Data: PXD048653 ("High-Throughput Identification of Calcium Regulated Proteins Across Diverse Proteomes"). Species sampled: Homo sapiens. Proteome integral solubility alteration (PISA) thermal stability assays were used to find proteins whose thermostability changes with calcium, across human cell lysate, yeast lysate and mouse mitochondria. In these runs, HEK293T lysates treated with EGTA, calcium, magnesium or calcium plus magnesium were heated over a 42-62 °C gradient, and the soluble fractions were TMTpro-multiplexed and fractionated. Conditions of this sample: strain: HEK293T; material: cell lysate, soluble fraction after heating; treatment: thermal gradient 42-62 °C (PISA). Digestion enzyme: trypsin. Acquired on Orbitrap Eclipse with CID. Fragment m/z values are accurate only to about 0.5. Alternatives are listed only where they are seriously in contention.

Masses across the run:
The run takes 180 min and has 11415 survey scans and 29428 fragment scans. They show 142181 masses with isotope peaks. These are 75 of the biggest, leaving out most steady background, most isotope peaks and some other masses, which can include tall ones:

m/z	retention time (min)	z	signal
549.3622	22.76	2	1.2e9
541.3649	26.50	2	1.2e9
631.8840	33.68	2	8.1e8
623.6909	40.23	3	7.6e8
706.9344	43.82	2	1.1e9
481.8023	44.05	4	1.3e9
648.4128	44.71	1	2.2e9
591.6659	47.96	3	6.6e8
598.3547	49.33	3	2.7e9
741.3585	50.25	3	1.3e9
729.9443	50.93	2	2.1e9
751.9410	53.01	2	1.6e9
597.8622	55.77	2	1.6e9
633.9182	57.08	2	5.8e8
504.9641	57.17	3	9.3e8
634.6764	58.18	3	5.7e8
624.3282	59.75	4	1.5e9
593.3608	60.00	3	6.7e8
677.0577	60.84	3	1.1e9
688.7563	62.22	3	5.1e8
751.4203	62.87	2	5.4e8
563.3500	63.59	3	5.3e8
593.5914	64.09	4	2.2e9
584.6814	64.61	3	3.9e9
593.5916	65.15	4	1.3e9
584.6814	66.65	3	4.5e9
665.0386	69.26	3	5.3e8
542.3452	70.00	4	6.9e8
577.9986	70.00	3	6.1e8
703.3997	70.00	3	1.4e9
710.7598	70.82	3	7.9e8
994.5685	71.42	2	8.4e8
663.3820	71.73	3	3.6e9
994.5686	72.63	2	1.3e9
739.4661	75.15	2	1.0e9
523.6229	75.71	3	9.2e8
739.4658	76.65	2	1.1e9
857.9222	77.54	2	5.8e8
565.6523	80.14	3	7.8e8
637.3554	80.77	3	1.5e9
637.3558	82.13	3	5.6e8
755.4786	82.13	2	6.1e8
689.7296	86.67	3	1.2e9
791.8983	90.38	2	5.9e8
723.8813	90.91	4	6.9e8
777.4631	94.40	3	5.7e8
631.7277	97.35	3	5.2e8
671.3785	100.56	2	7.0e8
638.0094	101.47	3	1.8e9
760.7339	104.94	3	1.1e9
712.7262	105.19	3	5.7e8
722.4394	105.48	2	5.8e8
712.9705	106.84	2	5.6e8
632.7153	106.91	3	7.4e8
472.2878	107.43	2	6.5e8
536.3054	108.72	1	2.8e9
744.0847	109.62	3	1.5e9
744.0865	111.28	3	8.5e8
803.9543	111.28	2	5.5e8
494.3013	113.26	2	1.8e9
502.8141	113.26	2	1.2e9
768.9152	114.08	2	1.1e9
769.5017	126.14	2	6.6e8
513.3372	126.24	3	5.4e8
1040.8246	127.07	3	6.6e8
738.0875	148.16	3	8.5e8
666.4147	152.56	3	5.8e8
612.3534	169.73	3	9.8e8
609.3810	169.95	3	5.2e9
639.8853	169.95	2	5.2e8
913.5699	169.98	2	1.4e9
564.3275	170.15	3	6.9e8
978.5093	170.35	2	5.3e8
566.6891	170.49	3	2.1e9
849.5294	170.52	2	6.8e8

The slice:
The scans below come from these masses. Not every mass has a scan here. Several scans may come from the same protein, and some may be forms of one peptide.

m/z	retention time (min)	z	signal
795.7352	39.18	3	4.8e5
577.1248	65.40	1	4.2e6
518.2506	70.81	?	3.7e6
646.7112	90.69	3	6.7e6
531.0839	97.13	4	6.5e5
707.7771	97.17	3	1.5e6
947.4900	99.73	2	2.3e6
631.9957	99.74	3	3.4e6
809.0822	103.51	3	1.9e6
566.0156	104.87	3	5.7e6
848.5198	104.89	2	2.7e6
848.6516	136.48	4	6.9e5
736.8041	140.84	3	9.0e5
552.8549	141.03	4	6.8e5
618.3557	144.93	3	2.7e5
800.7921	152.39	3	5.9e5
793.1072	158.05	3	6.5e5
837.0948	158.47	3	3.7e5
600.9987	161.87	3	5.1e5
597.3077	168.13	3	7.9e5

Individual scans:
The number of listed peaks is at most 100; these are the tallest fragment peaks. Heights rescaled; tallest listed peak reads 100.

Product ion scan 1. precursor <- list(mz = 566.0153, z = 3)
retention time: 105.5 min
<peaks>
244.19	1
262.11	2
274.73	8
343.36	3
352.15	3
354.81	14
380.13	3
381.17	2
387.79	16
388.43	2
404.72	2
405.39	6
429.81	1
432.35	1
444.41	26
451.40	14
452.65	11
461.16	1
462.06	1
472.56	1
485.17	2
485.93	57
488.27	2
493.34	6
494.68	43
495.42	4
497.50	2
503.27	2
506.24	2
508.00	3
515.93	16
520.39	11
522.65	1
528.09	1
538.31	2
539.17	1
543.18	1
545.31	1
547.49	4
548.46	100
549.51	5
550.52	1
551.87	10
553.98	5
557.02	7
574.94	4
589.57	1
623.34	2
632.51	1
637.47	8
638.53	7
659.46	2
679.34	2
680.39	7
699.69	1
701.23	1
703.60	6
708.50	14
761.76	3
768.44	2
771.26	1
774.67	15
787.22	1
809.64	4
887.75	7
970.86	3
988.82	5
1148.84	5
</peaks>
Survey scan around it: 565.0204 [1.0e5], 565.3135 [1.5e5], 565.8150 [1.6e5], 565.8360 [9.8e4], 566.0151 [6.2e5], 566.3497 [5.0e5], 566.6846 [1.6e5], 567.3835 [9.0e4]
Ion assignments: 274.73 is y2++, 354.81 is y3++, 387.79 is b5++, 405.39 is y4++, 444.41 is b6++, 451.40 is y1, 485.93 is b7-H2O++, 494.68 is b7++, 548.46 is y2, 549.51 is y2 13C, 703.60 is b4, 708.50 is y3, 774.67 is b5, 809.64 is y4, 887.75 is b6, 988.82 is b7, 1148.84 is b8
Proposed sequence: [+304.2071]-ILTAALTC[+57.0215]PK[+304.2071]
ID confidence: almost certain
Not ruled out: n/a
Protein: DENN domain-containing protein 4C (DENND4C, Q5VZ89)

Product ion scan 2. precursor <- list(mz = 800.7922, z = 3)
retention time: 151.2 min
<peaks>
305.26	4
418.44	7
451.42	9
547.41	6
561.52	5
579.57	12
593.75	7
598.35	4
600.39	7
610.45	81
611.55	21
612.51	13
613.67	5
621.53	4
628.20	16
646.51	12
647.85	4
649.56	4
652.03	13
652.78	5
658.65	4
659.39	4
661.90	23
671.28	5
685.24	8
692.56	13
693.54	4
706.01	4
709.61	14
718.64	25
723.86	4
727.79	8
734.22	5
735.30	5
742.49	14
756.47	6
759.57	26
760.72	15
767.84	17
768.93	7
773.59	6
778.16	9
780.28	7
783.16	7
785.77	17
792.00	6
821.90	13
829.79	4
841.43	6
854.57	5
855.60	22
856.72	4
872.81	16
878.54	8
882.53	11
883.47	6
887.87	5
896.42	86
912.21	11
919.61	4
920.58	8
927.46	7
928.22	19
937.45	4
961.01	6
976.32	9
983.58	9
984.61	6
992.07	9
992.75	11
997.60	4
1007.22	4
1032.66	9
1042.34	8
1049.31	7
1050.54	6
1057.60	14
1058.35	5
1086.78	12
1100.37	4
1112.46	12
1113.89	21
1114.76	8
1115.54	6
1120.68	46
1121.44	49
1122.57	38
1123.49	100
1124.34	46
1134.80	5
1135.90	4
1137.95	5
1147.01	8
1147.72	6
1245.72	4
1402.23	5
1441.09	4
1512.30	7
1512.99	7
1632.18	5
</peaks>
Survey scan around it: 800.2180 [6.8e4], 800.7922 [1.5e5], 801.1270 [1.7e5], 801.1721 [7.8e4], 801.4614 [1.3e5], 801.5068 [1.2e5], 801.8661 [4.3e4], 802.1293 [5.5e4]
Ion assignments: 418.44 is b1, 547.41 is b2, 610.45 is y5, 611.55 is y5 13C, 628.20 is b8++, 646.51 is b3, 652.03 is y10++, 661.90 is y16+++, 709.61 is b9++, 759.57 is b4, 760.72 is b4 13C, 821.90 is y13++, 854.57 is b5-H2O, 872.81 is b5, 896.42 is b12++, 983.58 is y8, 984.61 is y8 13C, 992.07 is y16++, 1113.89 is b16++
Proposed sequence: [+304.2071]-LEVIIPERYPFEPPQIR
ID confidence: almost certain
Not ruled out: n/a
Protein: Ubiquitin-conjugating enzyme E2 T (UBE2T, Q9NPD8)

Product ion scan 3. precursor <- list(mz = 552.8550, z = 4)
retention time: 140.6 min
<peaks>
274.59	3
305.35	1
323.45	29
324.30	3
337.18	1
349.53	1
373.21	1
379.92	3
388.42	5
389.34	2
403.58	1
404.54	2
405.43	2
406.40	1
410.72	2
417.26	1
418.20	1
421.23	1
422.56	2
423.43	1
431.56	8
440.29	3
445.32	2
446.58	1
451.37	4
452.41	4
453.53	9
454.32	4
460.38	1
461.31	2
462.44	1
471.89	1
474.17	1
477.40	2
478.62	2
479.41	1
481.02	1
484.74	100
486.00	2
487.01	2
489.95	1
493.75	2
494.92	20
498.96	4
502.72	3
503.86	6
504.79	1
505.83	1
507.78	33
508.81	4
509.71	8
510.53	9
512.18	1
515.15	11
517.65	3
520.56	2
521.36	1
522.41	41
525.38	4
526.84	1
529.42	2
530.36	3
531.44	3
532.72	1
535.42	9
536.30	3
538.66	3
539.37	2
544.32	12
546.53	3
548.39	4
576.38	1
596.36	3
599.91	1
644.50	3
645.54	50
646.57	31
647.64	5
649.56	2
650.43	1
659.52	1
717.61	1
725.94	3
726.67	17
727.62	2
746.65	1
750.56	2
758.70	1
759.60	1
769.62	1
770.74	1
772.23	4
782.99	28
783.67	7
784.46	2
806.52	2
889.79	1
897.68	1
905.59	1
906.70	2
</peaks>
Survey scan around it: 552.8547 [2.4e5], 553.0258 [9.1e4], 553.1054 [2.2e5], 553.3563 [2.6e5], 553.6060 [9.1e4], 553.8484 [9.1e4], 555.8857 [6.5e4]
Ion assignments: 323.45 is y3++, 451.37 is y1, 453.53 is b5++, 509.71 is b6++, 530.36 is y2-H2O, 544.32 is y9+++, 548.39 is y2, 645.54 is y3, 725.94 is b7++, 782.99 is b8++
Proposed sequence: [+304.2071]-IC[+57.0215]LDVLK[+304.2071]LPPK[+304.2071]
ID confidence: almost certain
Not ruled out: n/a
Protein: Ubiquitin-conjugating enzyme E2 T (UBE2T, Q9NPD8)

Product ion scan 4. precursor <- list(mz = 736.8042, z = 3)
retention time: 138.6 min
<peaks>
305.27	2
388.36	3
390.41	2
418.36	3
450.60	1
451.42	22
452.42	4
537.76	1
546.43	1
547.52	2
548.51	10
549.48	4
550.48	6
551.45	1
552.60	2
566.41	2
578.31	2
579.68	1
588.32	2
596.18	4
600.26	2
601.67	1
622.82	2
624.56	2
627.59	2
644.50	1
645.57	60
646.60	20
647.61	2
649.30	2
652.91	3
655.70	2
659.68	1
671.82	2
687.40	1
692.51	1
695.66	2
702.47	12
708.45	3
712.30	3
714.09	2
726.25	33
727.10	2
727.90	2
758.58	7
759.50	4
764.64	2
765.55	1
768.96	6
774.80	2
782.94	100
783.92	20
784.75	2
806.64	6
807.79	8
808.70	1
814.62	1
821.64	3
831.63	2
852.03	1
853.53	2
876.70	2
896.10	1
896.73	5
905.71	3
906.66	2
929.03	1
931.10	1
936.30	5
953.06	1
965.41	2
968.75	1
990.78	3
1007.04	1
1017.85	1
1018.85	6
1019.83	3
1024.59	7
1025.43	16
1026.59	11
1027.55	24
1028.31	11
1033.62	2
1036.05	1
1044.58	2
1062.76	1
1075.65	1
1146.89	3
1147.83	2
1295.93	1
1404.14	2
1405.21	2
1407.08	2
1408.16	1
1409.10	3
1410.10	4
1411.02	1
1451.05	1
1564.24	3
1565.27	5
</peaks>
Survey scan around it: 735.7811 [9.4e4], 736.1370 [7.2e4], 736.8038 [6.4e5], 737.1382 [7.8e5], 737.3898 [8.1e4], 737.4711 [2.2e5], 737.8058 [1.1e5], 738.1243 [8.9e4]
The same neutral mass as scan 3, at another charge, but 2 min earlier. Recurring here: scan 3's b7++, b8++, y1, y2 and y3.
Ion assignments: 390.41 is a1, 418.36 is b1, 451.42 is y1, 452.42 is y1 13C, 548.51 is y2, 549.48 is y2 13C, 550.48 is a2, 596.18 is y5++, 645.57 is y3, 646.60 is y3 13C, 702.47 is y7++, 726.25 is b7++, 758.58 is y4, 759.50 is y4 13C, 782.94 is b8++, 806.64 is b4, 905.71 is b5, 906.66 is b5 13C, 1018.85 is b6, 1019.83 is b6 13C, 1451.05 is b7, 1564.24 is b8
Proposed sequence: [+304.2071]-IC[+57.0215]LDVLK[+304.2071]LPPK[+304.2071]
ID confidence: almost certain
Not ruled out: n/a
Protein: Ubiquitin-conjugating enzyme E2 T (UBE2T, Q9NPD8)

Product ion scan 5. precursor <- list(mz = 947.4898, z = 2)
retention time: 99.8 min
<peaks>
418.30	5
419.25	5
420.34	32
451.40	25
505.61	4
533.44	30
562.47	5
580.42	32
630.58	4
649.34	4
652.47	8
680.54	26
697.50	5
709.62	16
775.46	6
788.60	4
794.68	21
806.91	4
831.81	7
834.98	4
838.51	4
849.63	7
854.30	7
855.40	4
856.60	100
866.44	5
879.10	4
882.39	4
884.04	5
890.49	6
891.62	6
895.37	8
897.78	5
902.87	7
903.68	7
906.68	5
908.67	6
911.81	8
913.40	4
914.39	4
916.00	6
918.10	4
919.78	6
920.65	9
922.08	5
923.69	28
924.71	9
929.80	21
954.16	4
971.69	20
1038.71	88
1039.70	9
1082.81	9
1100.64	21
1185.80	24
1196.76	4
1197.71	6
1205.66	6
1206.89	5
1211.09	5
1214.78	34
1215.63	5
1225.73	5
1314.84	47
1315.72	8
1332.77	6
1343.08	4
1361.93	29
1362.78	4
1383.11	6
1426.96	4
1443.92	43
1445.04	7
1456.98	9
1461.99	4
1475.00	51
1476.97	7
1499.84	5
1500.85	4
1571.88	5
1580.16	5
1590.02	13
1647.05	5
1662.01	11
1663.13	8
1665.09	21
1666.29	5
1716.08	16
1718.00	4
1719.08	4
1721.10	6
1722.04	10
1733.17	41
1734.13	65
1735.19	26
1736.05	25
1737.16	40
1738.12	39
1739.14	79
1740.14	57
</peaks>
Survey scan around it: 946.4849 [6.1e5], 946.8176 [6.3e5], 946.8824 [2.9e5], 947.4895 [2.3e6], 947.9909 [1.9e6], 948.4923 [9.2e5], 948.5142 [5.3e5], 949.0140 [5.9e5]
Ion assignments: 420.34 is b1, 451.40 is y1, 505.61 is a2, 533.44 is b2, 562.47 is y2-H2O, 580.42 is y2, 652.47 is a3, 680.54 is b3, 709.62 is y3, 794.68 is b4, 856.60 is y4, 906.68 is b5-NH3, 923.69 is b5, 924.71 is b5 13C, 971.69 is y5, 1038.71 is b6, 1039.70 is b6 13C, 1082.81 is y6-H2O, 1100.64 is y6, 1185.80 is b7, 1196.76 is y7-H2O, 1197.71 is y7-NH3, 1214.78 is y7, 1215.63 is y7 13C, 1314.84 is b8, 1315.72 is b8 13C, 1361.93 is y8, 1362.78 is y8 13C, 1426.96 is b9-NH3, 1443.92 is b9, 1445.04 is b9 13C, 1456.98 is y9-H2O, 1475.00 is y9
Proposed sequence: [+304.2071]-DLFNEDFEEK[+304.2071]
ID confidence: almost certain
Not ruled out: n/a
Protein: Mastermind-like protein 1 (MAML1, Q92585) (or a close relative)

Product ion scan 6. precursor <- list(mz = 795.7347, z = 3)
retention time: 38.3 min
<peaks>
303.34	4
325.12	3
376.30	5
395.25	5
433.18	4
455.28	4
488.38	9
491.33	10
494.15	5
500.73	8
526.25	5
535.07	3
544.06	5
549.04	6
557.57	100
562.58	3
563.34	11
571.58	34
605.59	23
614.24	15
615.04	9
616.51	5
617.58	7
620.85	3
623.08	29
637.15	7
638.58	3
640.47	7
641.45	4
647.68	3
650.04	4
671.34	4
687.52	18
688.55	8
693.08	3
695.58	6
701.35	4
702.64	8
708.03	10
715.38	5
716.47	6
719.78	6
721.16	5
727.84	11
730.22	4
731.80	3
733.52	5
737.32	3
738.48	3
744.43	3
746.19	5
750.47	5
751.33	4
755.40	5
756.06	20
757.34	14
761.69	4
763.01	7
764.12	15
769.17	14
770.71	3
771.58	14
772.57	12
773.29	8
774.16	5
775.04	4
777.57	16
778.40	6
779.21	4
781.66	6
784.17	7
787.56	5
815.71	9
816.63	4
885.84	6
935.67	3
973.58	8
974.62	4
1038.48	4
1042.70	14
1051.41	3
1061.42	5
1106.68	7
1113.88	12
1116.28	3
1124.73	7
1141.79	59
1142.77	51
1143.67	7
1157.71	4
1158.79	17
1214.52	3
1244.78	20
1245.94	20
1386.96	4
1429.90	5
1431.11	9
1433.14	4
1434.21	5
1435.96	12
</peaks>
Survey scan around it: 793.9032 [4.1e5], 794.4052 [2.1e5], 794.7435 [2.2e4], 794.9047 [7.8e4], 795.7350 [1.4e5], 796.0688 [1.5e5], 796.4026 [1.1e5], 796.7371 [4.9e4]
Ion assignments: 303.34 is y2, 376.30 is b1, 488.38 is y4, 491.33 is b2, 557.57 is b8++, 571.58 is y11++, 605.59 is b3, 616.51 is y5, 623.08 is b9++, 637.15 is y12++, 687.52 is y6, 688.55 is y6 13C, 702.64 is b4, 771.58 is b5-H2O, 815.71 is y7, 816.63 is y7 13C, 973.58 is y9, 974.62 is y9 13C, 1113.88 is b8, 1141.79 is y11, 1142.77 is y11 13C, 1244.78 is b9, 1245.94 is b9 13C
Proposed sequence: [+304.2071]-ADNPSPNLMPASAQAQNAQR
ID confidence: almost certain
Not ruled out: n/a
Protein: Mastermind-like protein 1 (MAML1, Q92585)

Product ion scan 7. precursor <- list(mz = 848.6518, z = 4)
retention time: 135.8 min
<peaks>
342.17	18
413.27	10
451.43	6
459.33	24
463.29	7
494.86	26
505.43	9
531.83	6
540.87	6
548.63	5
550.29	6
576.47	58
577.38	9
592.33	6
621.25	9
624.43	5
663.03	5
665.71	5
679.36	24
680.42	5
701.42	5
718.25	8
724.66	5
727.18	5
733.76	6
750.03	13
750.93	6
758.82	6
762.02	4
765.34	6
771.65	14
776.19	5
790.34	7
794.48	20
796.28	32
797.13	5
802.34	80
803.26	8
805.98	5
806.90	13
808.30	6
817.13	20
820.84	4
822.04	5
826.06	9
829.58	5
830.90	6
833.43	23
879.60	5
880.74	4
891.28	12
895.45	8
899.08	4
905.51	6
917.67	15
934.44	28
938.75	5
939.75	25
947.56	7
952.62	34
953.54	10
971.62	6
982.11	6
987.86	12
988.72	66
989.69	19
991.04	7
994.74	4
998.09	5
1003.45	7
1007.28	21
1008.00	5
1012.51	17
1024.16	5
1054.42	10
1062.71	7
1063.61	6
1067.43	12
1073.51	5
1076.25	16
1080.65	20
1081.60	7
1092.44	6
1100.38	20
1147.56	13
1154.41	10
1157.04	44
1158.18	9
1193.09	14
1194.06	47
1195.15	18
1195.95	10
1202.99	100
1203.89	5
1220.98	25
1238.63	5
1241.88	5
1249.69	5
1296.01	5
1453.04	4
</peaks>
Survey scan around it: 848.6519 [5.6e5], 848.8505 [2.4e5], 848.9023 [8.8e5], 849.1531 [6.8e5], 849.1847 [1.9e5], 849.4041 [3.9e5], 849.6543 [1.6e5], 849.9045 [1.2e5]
Ion assignments: 463.29 is y4, 505.43 is b2, 576.47 is b3, 577.38 is b3 13C, 592.33 is y5, 679.36 is y6, 680.42 is y6 13C, 794.48 is y7, 802.34 is y21+++ or b5, 826.06 is y22+++, 891.28 is y15++, 895.45 is y8, 917.67 is b6, 934.44 is y9-H2O, 939.75 is y25+++, 947.56 is y16++, 952.62 is y9, 953.54 is y9 13C, 988.72 is b7, 989.69 is b7 13C, 1007.28 is b16++, 1076.25 is y18++, 1080.65 is y10, 1081.60 is y10 13C, 1100.38 is b17++, 1154.41 is y20++, 1157.04 is b18++, 1202.99 is y21++, 1220.98 is b19++, 1241.88 is b10
Proposed sequence: [+304.2071]-AEAPEDAPGVQELYTHWLQGTDSEC[+57.0215]AGR
ID confidence: almost certain
Not ruled out: n/a
Protein: Cytosolic iron-sulfur assembly component 3 (CIAO3, Q9H6Q4)

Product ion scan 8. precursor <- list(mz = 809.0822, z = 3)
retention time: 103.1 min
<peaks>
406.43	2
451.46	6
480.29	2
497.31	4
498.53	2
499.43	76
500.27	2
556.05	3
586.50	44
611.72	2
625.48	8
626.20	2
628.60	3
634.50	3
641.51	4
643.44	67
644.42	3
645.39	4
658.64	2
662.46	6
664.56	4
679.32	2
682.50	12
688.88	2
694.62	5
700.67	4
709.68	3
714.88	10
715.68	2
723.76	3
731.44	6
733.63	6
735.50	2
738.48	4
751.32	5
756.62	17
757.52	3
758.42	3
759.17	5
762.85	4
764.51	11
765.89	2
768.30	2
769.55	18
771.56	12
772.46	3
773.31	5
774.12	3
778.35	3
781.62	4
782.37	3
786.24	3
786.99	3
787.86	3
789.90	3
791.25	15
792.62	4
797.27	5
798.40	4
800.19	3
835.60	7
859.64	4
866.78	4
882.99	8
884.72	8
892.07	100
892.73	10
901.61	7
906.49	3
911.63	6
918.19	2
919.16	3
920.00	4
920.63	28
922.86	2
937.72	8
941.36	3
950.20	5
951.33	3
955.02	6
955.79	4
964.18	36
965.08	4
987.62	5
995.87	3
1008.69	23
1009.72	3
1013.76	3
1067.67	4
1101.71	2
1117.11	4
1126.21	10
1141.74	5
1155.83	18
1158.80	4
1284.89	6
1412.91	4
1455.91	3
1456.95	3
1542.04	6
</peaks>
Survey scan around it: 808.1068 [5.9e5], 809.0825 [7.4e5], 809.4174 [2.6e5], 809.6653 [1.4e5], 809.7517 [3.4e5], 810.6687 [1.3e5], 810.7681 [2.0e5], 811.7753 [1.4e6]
Ion assignments: 406.43 is b1, 499.43 is y4, 500.27 is y4 13C, 586.50 is y5, 625.48 is y6-H2O, 643.44 is y6, 644.42 is y6 13C, 664.56 is b3-H2O, 682.50 is b3, 756.62 is y7, 757.52 is y7 13C, 769.55 is b4, 771.56 is b11++ or y14-H2O++, 835.60 is b12++, 884.72 is y8, 892.07 is b13++, 920.63 is b14++, 937.72 is b6, 964.18 is b15++, 1008.69 is b7, 1009.72 is b7 13C, 1013.76 is y9, 1126.21 is b18++, 1141.74 is y10, 1155.83 is b8, 1284.89 is b9, 1412.91 is b10
Proposed sequence: [+304.2071]-TEFSPAAFEQEQLGSPQVR
ID confidence: almost certain
Not ruled out: n/a
Protein: Mastermind-like protein 1 (MAML1, Q92585)

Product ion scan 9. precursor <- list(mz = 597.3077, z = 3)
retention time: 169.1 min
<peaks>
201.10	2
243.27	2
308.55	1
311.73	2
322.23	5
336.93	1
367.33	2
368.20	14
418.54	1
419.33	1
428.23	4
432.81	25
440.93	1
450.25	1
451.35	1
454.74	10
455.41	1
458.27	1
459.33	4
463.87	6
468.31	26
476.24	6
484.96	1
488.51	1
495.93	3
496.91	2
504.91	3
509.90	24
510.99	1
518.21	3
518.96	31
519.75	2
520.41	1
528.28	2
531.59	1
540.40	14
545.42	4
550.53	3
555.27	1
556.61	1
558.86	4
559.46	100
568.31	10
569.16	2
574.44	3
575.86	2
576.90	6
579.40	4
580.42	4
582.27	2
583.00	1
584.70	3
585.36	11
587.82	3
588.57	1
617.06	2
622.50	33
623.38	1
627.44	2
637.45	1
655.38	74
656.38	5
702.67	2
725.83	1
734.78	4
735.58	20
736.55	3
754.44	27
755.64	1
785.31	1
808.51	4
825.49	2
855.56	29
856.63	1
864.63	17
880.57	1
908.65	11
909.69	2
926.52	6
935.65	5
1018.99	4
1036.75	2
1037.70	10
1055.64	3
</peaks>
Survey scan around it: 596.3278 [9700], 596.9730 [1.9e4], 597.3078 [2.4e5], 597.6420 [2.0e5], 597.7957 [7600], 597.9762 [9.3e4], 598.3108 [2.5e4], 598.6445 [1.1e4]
Ion assignments: 428.23 is y7++, 432.81 is b5++, 454.74 is y8-H2O++, 463.87 is y8++, 468.31 is b6++, 509.90 is b7-H2O++, 518.96 is b7++, 545.42 is a2, 754.44 is y6, 808.51 is b12++, 855.56 is y7, 856.63 is y7 13C, 864.63 is b5, 908.65 is y8-H2O, 909.69 is y8-H2O 13C, 926.52 is y8, 935.65 is b6, 1037.70 is y10-NH3
Proposed sequence: [+304.2071]-MHYGAATHIQNSR
ID confidence: highly likely
Not ruled out: n/a
Protein: Dendritic cell nuclear protein 1 (DCANP1, Q8TF63)

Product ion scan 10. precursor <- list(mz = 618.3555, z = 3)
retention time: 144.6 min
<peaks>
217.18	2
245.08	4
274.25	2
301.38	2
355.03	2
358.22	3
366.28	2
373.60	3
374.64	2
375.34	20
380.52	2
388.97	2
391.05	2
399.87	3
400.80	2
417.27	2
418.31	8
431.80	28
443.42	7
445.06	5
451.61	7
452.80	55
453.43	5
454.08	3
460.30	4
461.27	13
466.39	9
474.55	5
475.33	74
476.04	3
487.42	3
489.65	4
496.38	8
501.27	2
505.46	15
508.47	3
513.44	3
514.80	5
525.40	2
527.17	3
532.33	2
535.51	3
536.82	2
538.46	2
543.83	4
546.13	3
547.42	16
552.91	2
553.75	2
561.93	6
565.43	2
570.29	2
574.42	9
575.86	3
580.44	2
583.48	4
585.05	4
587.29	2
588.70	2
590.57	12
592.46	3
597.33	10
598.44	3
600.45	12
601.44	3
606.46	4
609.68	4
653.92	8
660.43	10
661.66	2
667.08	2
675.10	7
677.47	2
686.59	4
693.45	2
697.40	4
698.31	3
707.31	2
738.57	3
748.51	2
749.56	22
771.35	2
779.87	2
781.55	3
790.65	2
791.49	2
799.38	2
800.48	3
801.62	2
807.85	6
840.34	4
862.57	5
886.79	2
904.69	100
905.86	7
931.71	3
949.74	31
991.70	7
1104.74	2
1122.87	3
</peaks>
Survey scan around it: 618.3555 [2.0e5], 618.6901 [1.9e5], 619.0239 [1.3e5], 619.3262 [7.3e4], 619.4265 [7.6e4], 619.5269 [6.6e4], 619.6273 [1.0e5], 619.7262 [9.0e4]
Ion assignments: 375.34 is b4++, 431.80 is b5++, 443.42 is y4-NH3, 452.80 is y8++, 475.33 is b6++, 496.38 is y9++, 505.46 is b2, 547.42 is y5, 574.42 is a3, 597.33 is b8++, 653.92 is b9++, 660.43 is y6, 675.10 is y12++, 749.56 is b4, 862.57 is b5, 904.69 is y8, 905.86 is y8 13C, 949.74 is b6, 991.70 is y9, 1104.74 is y10
Proposed sequence: [+304.2071]-ISPM[+15.9949]LSPFISSVVR
ID confidence: almost certain
Not ruled out: n/a
Protein: BRISC and BRCA1-A complex member 2 (BABAM2, Q9NXR7)

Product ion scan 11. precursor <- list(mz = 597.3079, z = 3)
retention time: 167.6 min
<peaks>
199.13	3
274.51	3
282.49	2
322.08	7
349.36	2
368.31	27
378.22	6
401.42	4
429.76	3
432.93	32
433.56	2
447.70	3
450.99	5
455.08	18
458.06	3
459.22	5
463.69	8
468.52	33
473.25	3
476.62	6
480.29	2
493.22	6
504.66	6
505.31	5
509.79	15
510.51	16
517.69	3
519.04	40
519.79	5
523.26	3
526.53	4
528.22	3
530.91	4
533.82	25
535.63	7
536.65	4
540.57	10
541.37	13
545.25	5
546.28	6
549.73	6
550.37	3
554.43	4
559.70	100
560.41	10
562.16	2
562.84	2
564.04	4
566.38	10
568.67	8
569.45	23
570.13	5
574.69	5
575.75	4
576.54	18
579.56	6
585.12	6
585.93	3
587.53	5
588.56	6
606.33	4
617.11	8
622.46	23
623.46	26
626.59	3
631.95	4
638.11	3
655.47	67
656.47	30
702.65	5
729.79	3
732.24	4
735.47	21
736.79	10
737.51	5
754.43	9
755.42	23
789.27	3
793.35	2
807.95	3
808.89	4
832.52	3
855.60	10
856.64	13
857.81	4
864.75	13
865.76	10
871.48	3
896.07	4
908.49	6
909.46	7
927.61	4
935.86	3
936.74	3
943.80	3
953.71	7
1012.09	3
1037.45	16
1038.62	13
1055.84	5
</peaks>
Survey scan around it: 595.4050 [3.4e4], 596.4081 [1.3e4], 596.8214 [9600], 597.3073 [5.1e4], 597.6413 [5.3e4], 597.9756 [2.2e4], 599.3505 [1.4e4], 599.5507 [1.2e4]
Same precursor as scan 9, but 2 min earlier. Recurring here: scan 9's b5++, b6++, b7++, y6 and y7.
Ion assignments: 432.93 is b5++, 468.52 is b6++, 509.79 is b7-H2O++, 519.04 is b7++, 754.43 is y6, 793.35 is b4, 855.60 is y7, 1037.45 is y10-NH3, 1038.62 is y10-NH3 13C
Proposed sequence: [+304.2071]-MHYGAATHIQNSR
ID confidence: highly likely
Not ruled out: n/a
Protein: Dendritic cell nuclear protein 1 (DCANP1, Q8TF63)

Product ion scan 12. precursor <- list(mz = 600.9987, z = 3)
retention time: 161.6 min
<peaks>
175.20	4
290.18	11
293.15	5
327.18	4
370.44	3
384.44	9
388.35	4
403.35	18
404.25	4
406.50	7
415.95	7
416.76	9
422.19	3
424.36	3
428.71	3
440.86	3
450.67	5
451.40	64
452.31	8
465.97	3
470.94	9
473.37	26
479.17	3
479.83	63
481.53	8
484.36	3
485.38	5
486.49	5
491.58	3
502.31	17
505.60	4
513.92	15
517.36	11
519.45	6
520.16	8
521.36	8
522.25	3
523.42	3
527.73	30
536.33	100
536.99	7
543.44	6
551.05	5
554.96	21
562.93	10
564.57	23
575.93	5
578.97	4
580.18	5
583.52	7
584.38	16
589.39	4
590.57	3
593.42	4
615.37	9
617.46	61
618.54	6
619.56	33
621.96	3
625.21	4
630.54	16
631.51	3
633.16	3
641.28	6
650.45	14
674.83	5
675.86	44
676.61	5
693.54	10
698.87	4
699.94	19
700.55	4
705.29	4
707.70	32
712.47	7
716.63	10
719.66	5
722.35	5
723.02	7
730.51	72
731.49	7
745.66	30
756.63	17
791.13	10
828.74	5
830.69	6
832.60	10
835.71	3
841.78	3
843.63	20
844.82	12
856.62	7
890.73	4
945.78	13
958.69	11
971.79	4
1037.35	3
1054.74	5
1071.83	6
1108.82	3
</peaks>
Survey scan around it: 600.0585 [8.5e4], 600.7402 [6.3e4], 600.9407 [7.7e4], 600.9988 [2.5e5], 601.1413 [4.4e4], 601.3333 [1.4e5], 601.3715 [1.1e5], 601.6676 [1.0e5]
Ion assignments: 175.20 is y1, 290.18 is y2, 403.35 is y3, 404.25 is y3 13C, 424.36 is a1, 479.83 is b5++, 484.36 is y4-H2O, 485.38 is y4-NH3, 486.49 is y8++, 502.31 is y4, 536.33 is b6++, 543.44 is y9++, 615.37 is b2, 617.46 is y5, 618.54 is y5 13C, 650.45 is b8++, 699.94 is b9++, 716.63 is b3, 730.51 is y6, 731.49 is y6 13C, 756.63 is b10++, 843.63 is y7, 844.82 is y7 13C, 958.69 is b5, 971.79 is y8
Proposed sequence: [+304.2071]-FYTNQLLDVLDR
ID confidence: almost certain
Not ruled out: n/a
Protein: Interferon regulatory factor 5 (IRF5, Q13568)

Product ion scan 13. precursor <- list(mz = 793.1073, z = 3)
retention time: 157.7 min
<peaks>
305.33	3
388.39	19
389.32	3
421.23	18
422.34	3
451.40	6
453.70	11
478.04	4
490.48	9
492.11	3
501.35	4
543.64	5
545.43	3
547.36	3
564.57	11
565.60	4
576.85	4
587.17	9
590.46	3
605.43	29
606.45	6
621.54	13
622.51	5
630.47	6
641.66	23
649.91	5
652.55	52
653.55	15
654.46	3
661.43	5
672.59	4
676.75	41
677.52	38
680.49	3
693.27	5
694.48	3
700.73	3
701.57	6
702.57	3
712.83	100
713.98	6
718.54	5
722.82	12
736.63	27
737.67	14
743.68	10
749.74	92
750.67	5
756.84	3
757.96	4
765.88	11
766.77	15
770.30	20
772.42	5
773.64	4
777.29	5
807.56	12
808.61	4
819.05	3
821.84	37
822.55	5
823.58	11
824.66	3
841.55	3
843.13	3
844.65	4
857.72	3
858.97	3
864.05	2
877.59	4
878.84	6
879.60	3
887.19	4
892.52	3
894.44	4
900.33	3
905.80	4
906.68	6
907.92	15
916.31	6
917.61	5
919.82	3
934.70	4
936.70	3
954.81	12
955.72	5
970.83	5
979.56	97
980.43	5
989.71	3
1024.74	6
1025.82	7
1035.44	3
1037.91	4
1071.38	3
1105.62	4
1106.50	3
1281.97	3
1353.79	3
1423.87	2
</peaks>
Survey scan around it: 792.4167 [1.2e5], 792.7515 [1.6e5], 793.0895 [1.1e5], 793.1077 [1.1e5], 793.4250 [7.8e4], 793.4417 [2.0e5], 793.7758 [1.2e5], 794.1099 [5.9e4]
Ion assignments: 564.57 is y2, 565.60 is y2 13C, 621.54 is y3, 622.51 is y3 13C, 641.66 is b8++, 652.55 is b3, 653.55 is b3 13C, 712.83 is b10++, 718.54 is y4-H2O, 736.63 is y4, 737.67 is y4 13C, 749.74 is b4, 750.67 is b4 13C, 807.56 is y5, 808.61 is y5 13C, 821.84 is b12++, 877.59 is b5, 907.92 is b14++, 936.70 is y6-H2O, 954.81 is y6, 955.72 is y6 13C, 1024.74 is b6, 1025.82 is y7, 1281.97 is b8, 1353.79 is y10, 1423.87 is b10
Proposed sequence: [+304.2071]-TFVPQFQEAAFAN[+0.9840]GK[+304.2071]L
ID confidence: highly likely
Not ruled out: n/a
Protein: BRISC and BRCA1-A complex member 2 (BABAM2, Q9NXR7)

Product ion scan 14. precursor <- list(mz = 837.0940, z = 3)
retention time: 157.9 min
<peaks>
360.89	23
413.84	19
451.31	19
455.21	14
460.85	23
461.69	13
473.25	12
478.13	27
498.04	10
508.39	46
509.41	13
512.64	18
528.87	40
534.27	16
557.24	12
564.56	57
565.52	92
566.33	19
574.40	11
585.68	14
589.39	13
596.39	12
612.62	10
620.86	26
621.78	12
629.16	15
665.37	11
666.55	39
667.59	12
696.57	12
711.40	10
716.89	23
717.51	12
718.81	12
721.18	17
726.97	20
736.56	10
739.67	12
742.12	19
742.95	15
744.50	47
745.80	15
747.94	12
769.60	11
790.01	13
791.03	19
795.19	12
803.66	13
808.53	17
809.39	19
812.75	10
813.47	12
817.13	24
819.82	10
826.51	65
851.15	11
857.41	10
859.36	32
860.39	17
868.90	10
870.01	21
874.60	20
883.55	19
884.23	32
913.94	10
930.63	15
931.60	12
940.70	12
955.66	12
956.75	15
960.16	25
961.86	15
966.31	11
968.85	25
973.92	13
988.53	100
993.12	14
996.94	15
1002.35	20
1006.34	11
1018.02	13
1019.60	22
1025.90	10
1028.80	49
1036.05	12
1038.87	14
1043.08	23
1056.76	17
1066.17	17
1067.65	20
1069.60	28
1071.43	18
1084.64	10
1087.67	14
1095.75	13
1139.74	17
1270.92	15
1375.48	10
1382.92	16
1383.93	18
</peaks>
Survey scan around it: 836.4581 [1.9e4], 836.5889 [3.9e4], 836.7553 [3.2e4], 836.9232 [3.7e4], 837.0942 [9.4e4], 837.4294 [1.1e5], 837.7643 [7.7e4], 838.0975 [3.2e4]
Ion assignments: 451.31 is y1, 473.25 is b4, 508.39 is y2, 509.41 is y2 13C, 528.87 is y7++, 564.56 is y8++, 565.52 is y3, 566.33 is y3 13C, 574.40 is b5, 666.55 is y4, 667.59 is y4 13C, 721.18 is y11++, 744.50 is b7, 808.53 is y5-H2O, 826.51 is y5, 859.36 is b8, 860.39 is b8 13C, 883.55 is y14++, 955.66 is y6, 968.85 is y16++, 1056.76 is y7, 1069.60 is b10, 1382.92 is b13
Proposed sequence: EDVETGLDPLSLLATEC[+57.0215]TGGK[+304.2071]
ID confidence: almost certain
Not ruled out: n/a
Protein: DENN domain-containing protein 4C (DENND4C, Q5VZ89)

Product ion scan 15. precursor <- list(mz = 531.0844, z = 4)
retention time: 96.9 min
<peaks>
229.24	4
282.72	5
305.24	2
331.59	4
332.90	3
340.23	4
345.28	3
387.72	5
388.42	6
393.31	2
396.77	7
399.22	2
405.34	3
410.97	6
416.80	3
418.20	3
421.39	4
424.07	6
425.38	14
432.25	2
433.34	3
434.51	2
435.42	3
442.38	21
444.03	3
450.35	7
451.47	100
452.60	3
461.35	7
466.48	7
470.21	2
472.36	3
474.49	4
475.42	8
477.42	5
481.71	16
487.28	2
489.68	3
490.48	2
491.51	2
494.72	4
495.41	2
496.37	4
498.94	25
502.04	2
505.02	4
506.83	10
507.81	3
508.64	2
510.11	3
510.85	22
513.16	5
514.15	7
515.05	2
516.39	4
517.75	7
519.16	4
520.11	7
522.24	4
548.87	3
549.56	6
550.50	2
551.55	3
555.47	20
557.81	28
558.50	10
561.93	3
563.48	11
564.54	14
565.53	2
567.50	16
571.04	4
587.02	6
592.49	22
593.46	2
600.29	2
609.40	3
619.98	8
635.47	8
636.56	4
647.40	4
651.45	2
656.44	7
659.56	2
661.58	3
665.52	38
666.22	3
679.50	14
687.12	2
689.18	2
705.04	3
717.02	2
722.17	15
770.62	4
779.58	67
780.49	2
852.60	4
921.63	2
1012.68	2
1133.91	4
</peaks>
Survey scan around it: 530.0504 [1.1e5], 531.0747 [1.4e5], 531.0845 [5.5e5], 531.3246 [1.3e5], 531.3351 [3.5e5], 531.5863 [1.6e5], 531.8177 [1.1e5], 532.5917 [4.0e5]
Ion assignments: 451.47 is y1, 452.60 is y1 13C, 475.42 is b6++, 558.50 is b8-H2O++, 564.54 is y2, 565.53 is y2 13C, 567.50 is b8++, 665.52 is b10++, 679.50 is y3, 722.17 is b11++, 779.58 is b12++, 1133.91 is b8
Proposed sequence: TK[+304.2071]QSTVLAPVIDLK[+304.2071]
ID confidence: almost certain
Not ruled out: n/a
Protein: Splicing factor 45 (RBM17, Q96I25)

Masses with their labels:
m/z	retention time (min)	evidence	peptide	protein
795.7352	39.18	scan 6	[+304.2071]-ADNPSPNLMPASAQAQNAQR	MAML1
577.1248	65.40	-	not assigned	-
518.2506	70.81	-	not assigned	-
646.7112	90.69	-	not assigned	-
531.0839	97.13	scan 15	TK[+304.2071]QSTVLAPVIDLK[+304.2071]	RBM17
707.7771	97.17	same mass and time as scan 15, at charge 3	TK[+304.2071]QSTVLAPVIDLK[+304.2071]	RBM17
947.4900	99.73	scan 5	[+304.2071]-DLFNEDFEEK[+304.2071]	MAML1 (or a close relative)
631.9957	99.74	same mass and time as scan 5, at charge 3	[+304.2071]-DLFNEDFEEK[+304.2071]	MAML1 (or a close relative)
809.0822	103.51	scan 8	[+304.2071]-TEFSPAAFEQEQLGSPQVR	MAML1
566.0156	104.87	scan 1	[+304.2071]-ILTAALTC[+57.0215]PK[+304.2071]	DENND4C
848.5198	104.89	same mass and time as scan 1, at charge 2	[+304.2071]-ILTAALTC[+57.0215]PK[+304.2071]	DENND4C
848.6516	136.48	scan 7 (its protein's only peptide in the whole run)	[+304.2071]-AEAPEDAPGVQELYTHWLQGTDSEC[+57.0215]AGR	CIAO3 (rests on one peptide)
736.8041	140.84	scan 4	[+304.2071]-IC[+57.0215]LDVLK[+304.2071]LPPK[+304.2071]	UBE2T
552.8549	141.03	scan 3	[+304.2071]-IC[+57.0215]LDVLK[+304.2071]LPPK[+304.2071]	UBE2T
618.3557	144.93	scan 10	[+304.2071]-ISPM[+15.9949]LSPFISSVVR	BABAM2
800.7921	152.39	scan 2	[+304.2071]-LEVIIPERYPFEPPQIR	UBE2T
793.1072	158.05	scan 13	[+304.2071]-TFVPQFQEAAFAN[+0.9840]GK[+304.2071]L	BABAM2
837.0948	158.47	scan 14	EDVETGLDPLSLLATEC[+57.0215]TGGK[+304.2071]	DENND4C
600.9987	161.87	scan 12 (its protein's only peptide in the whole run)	[+304.2071]-FYTNQLLDVLDR	IRF5 (rests on one peptide)
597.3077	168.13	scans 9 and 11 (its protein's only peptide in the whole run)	[+304.2071]-MHYGAATHIQNSR	DCANP1 (rests on one peptide)

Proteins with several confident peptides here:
- Scans 1 and 14: 2 peptides of DENN domain-containing protein 4C (DENND4C, Q5VZ89). These scans cover residues 1079-1088 and 1195-1215 of its 1909 residues.
- Scans 2, 3 and 4: 2 peptides of Ubiquitin-conjugating enzyme E2 T (UBE2T, Q9NPD8). These scans cover residues 53-69 and 85-95 of its 197 residues.
- Scans 5, 6 and 8: 3 peptides of Mastermind-like protein 1 (MAML1, Q92585). These scans cover residues 269-278, 300-318 and 356-375 of its 1016 residues. 1 of the peptides could also come from a close relative.
- Scans 10 and 13: 2 peptides of BRISC and BRCA1-A complex member 2 (BABAM2, Q9NXR7). These scans cover residues 10-23 and 368-383 of its 383 residues.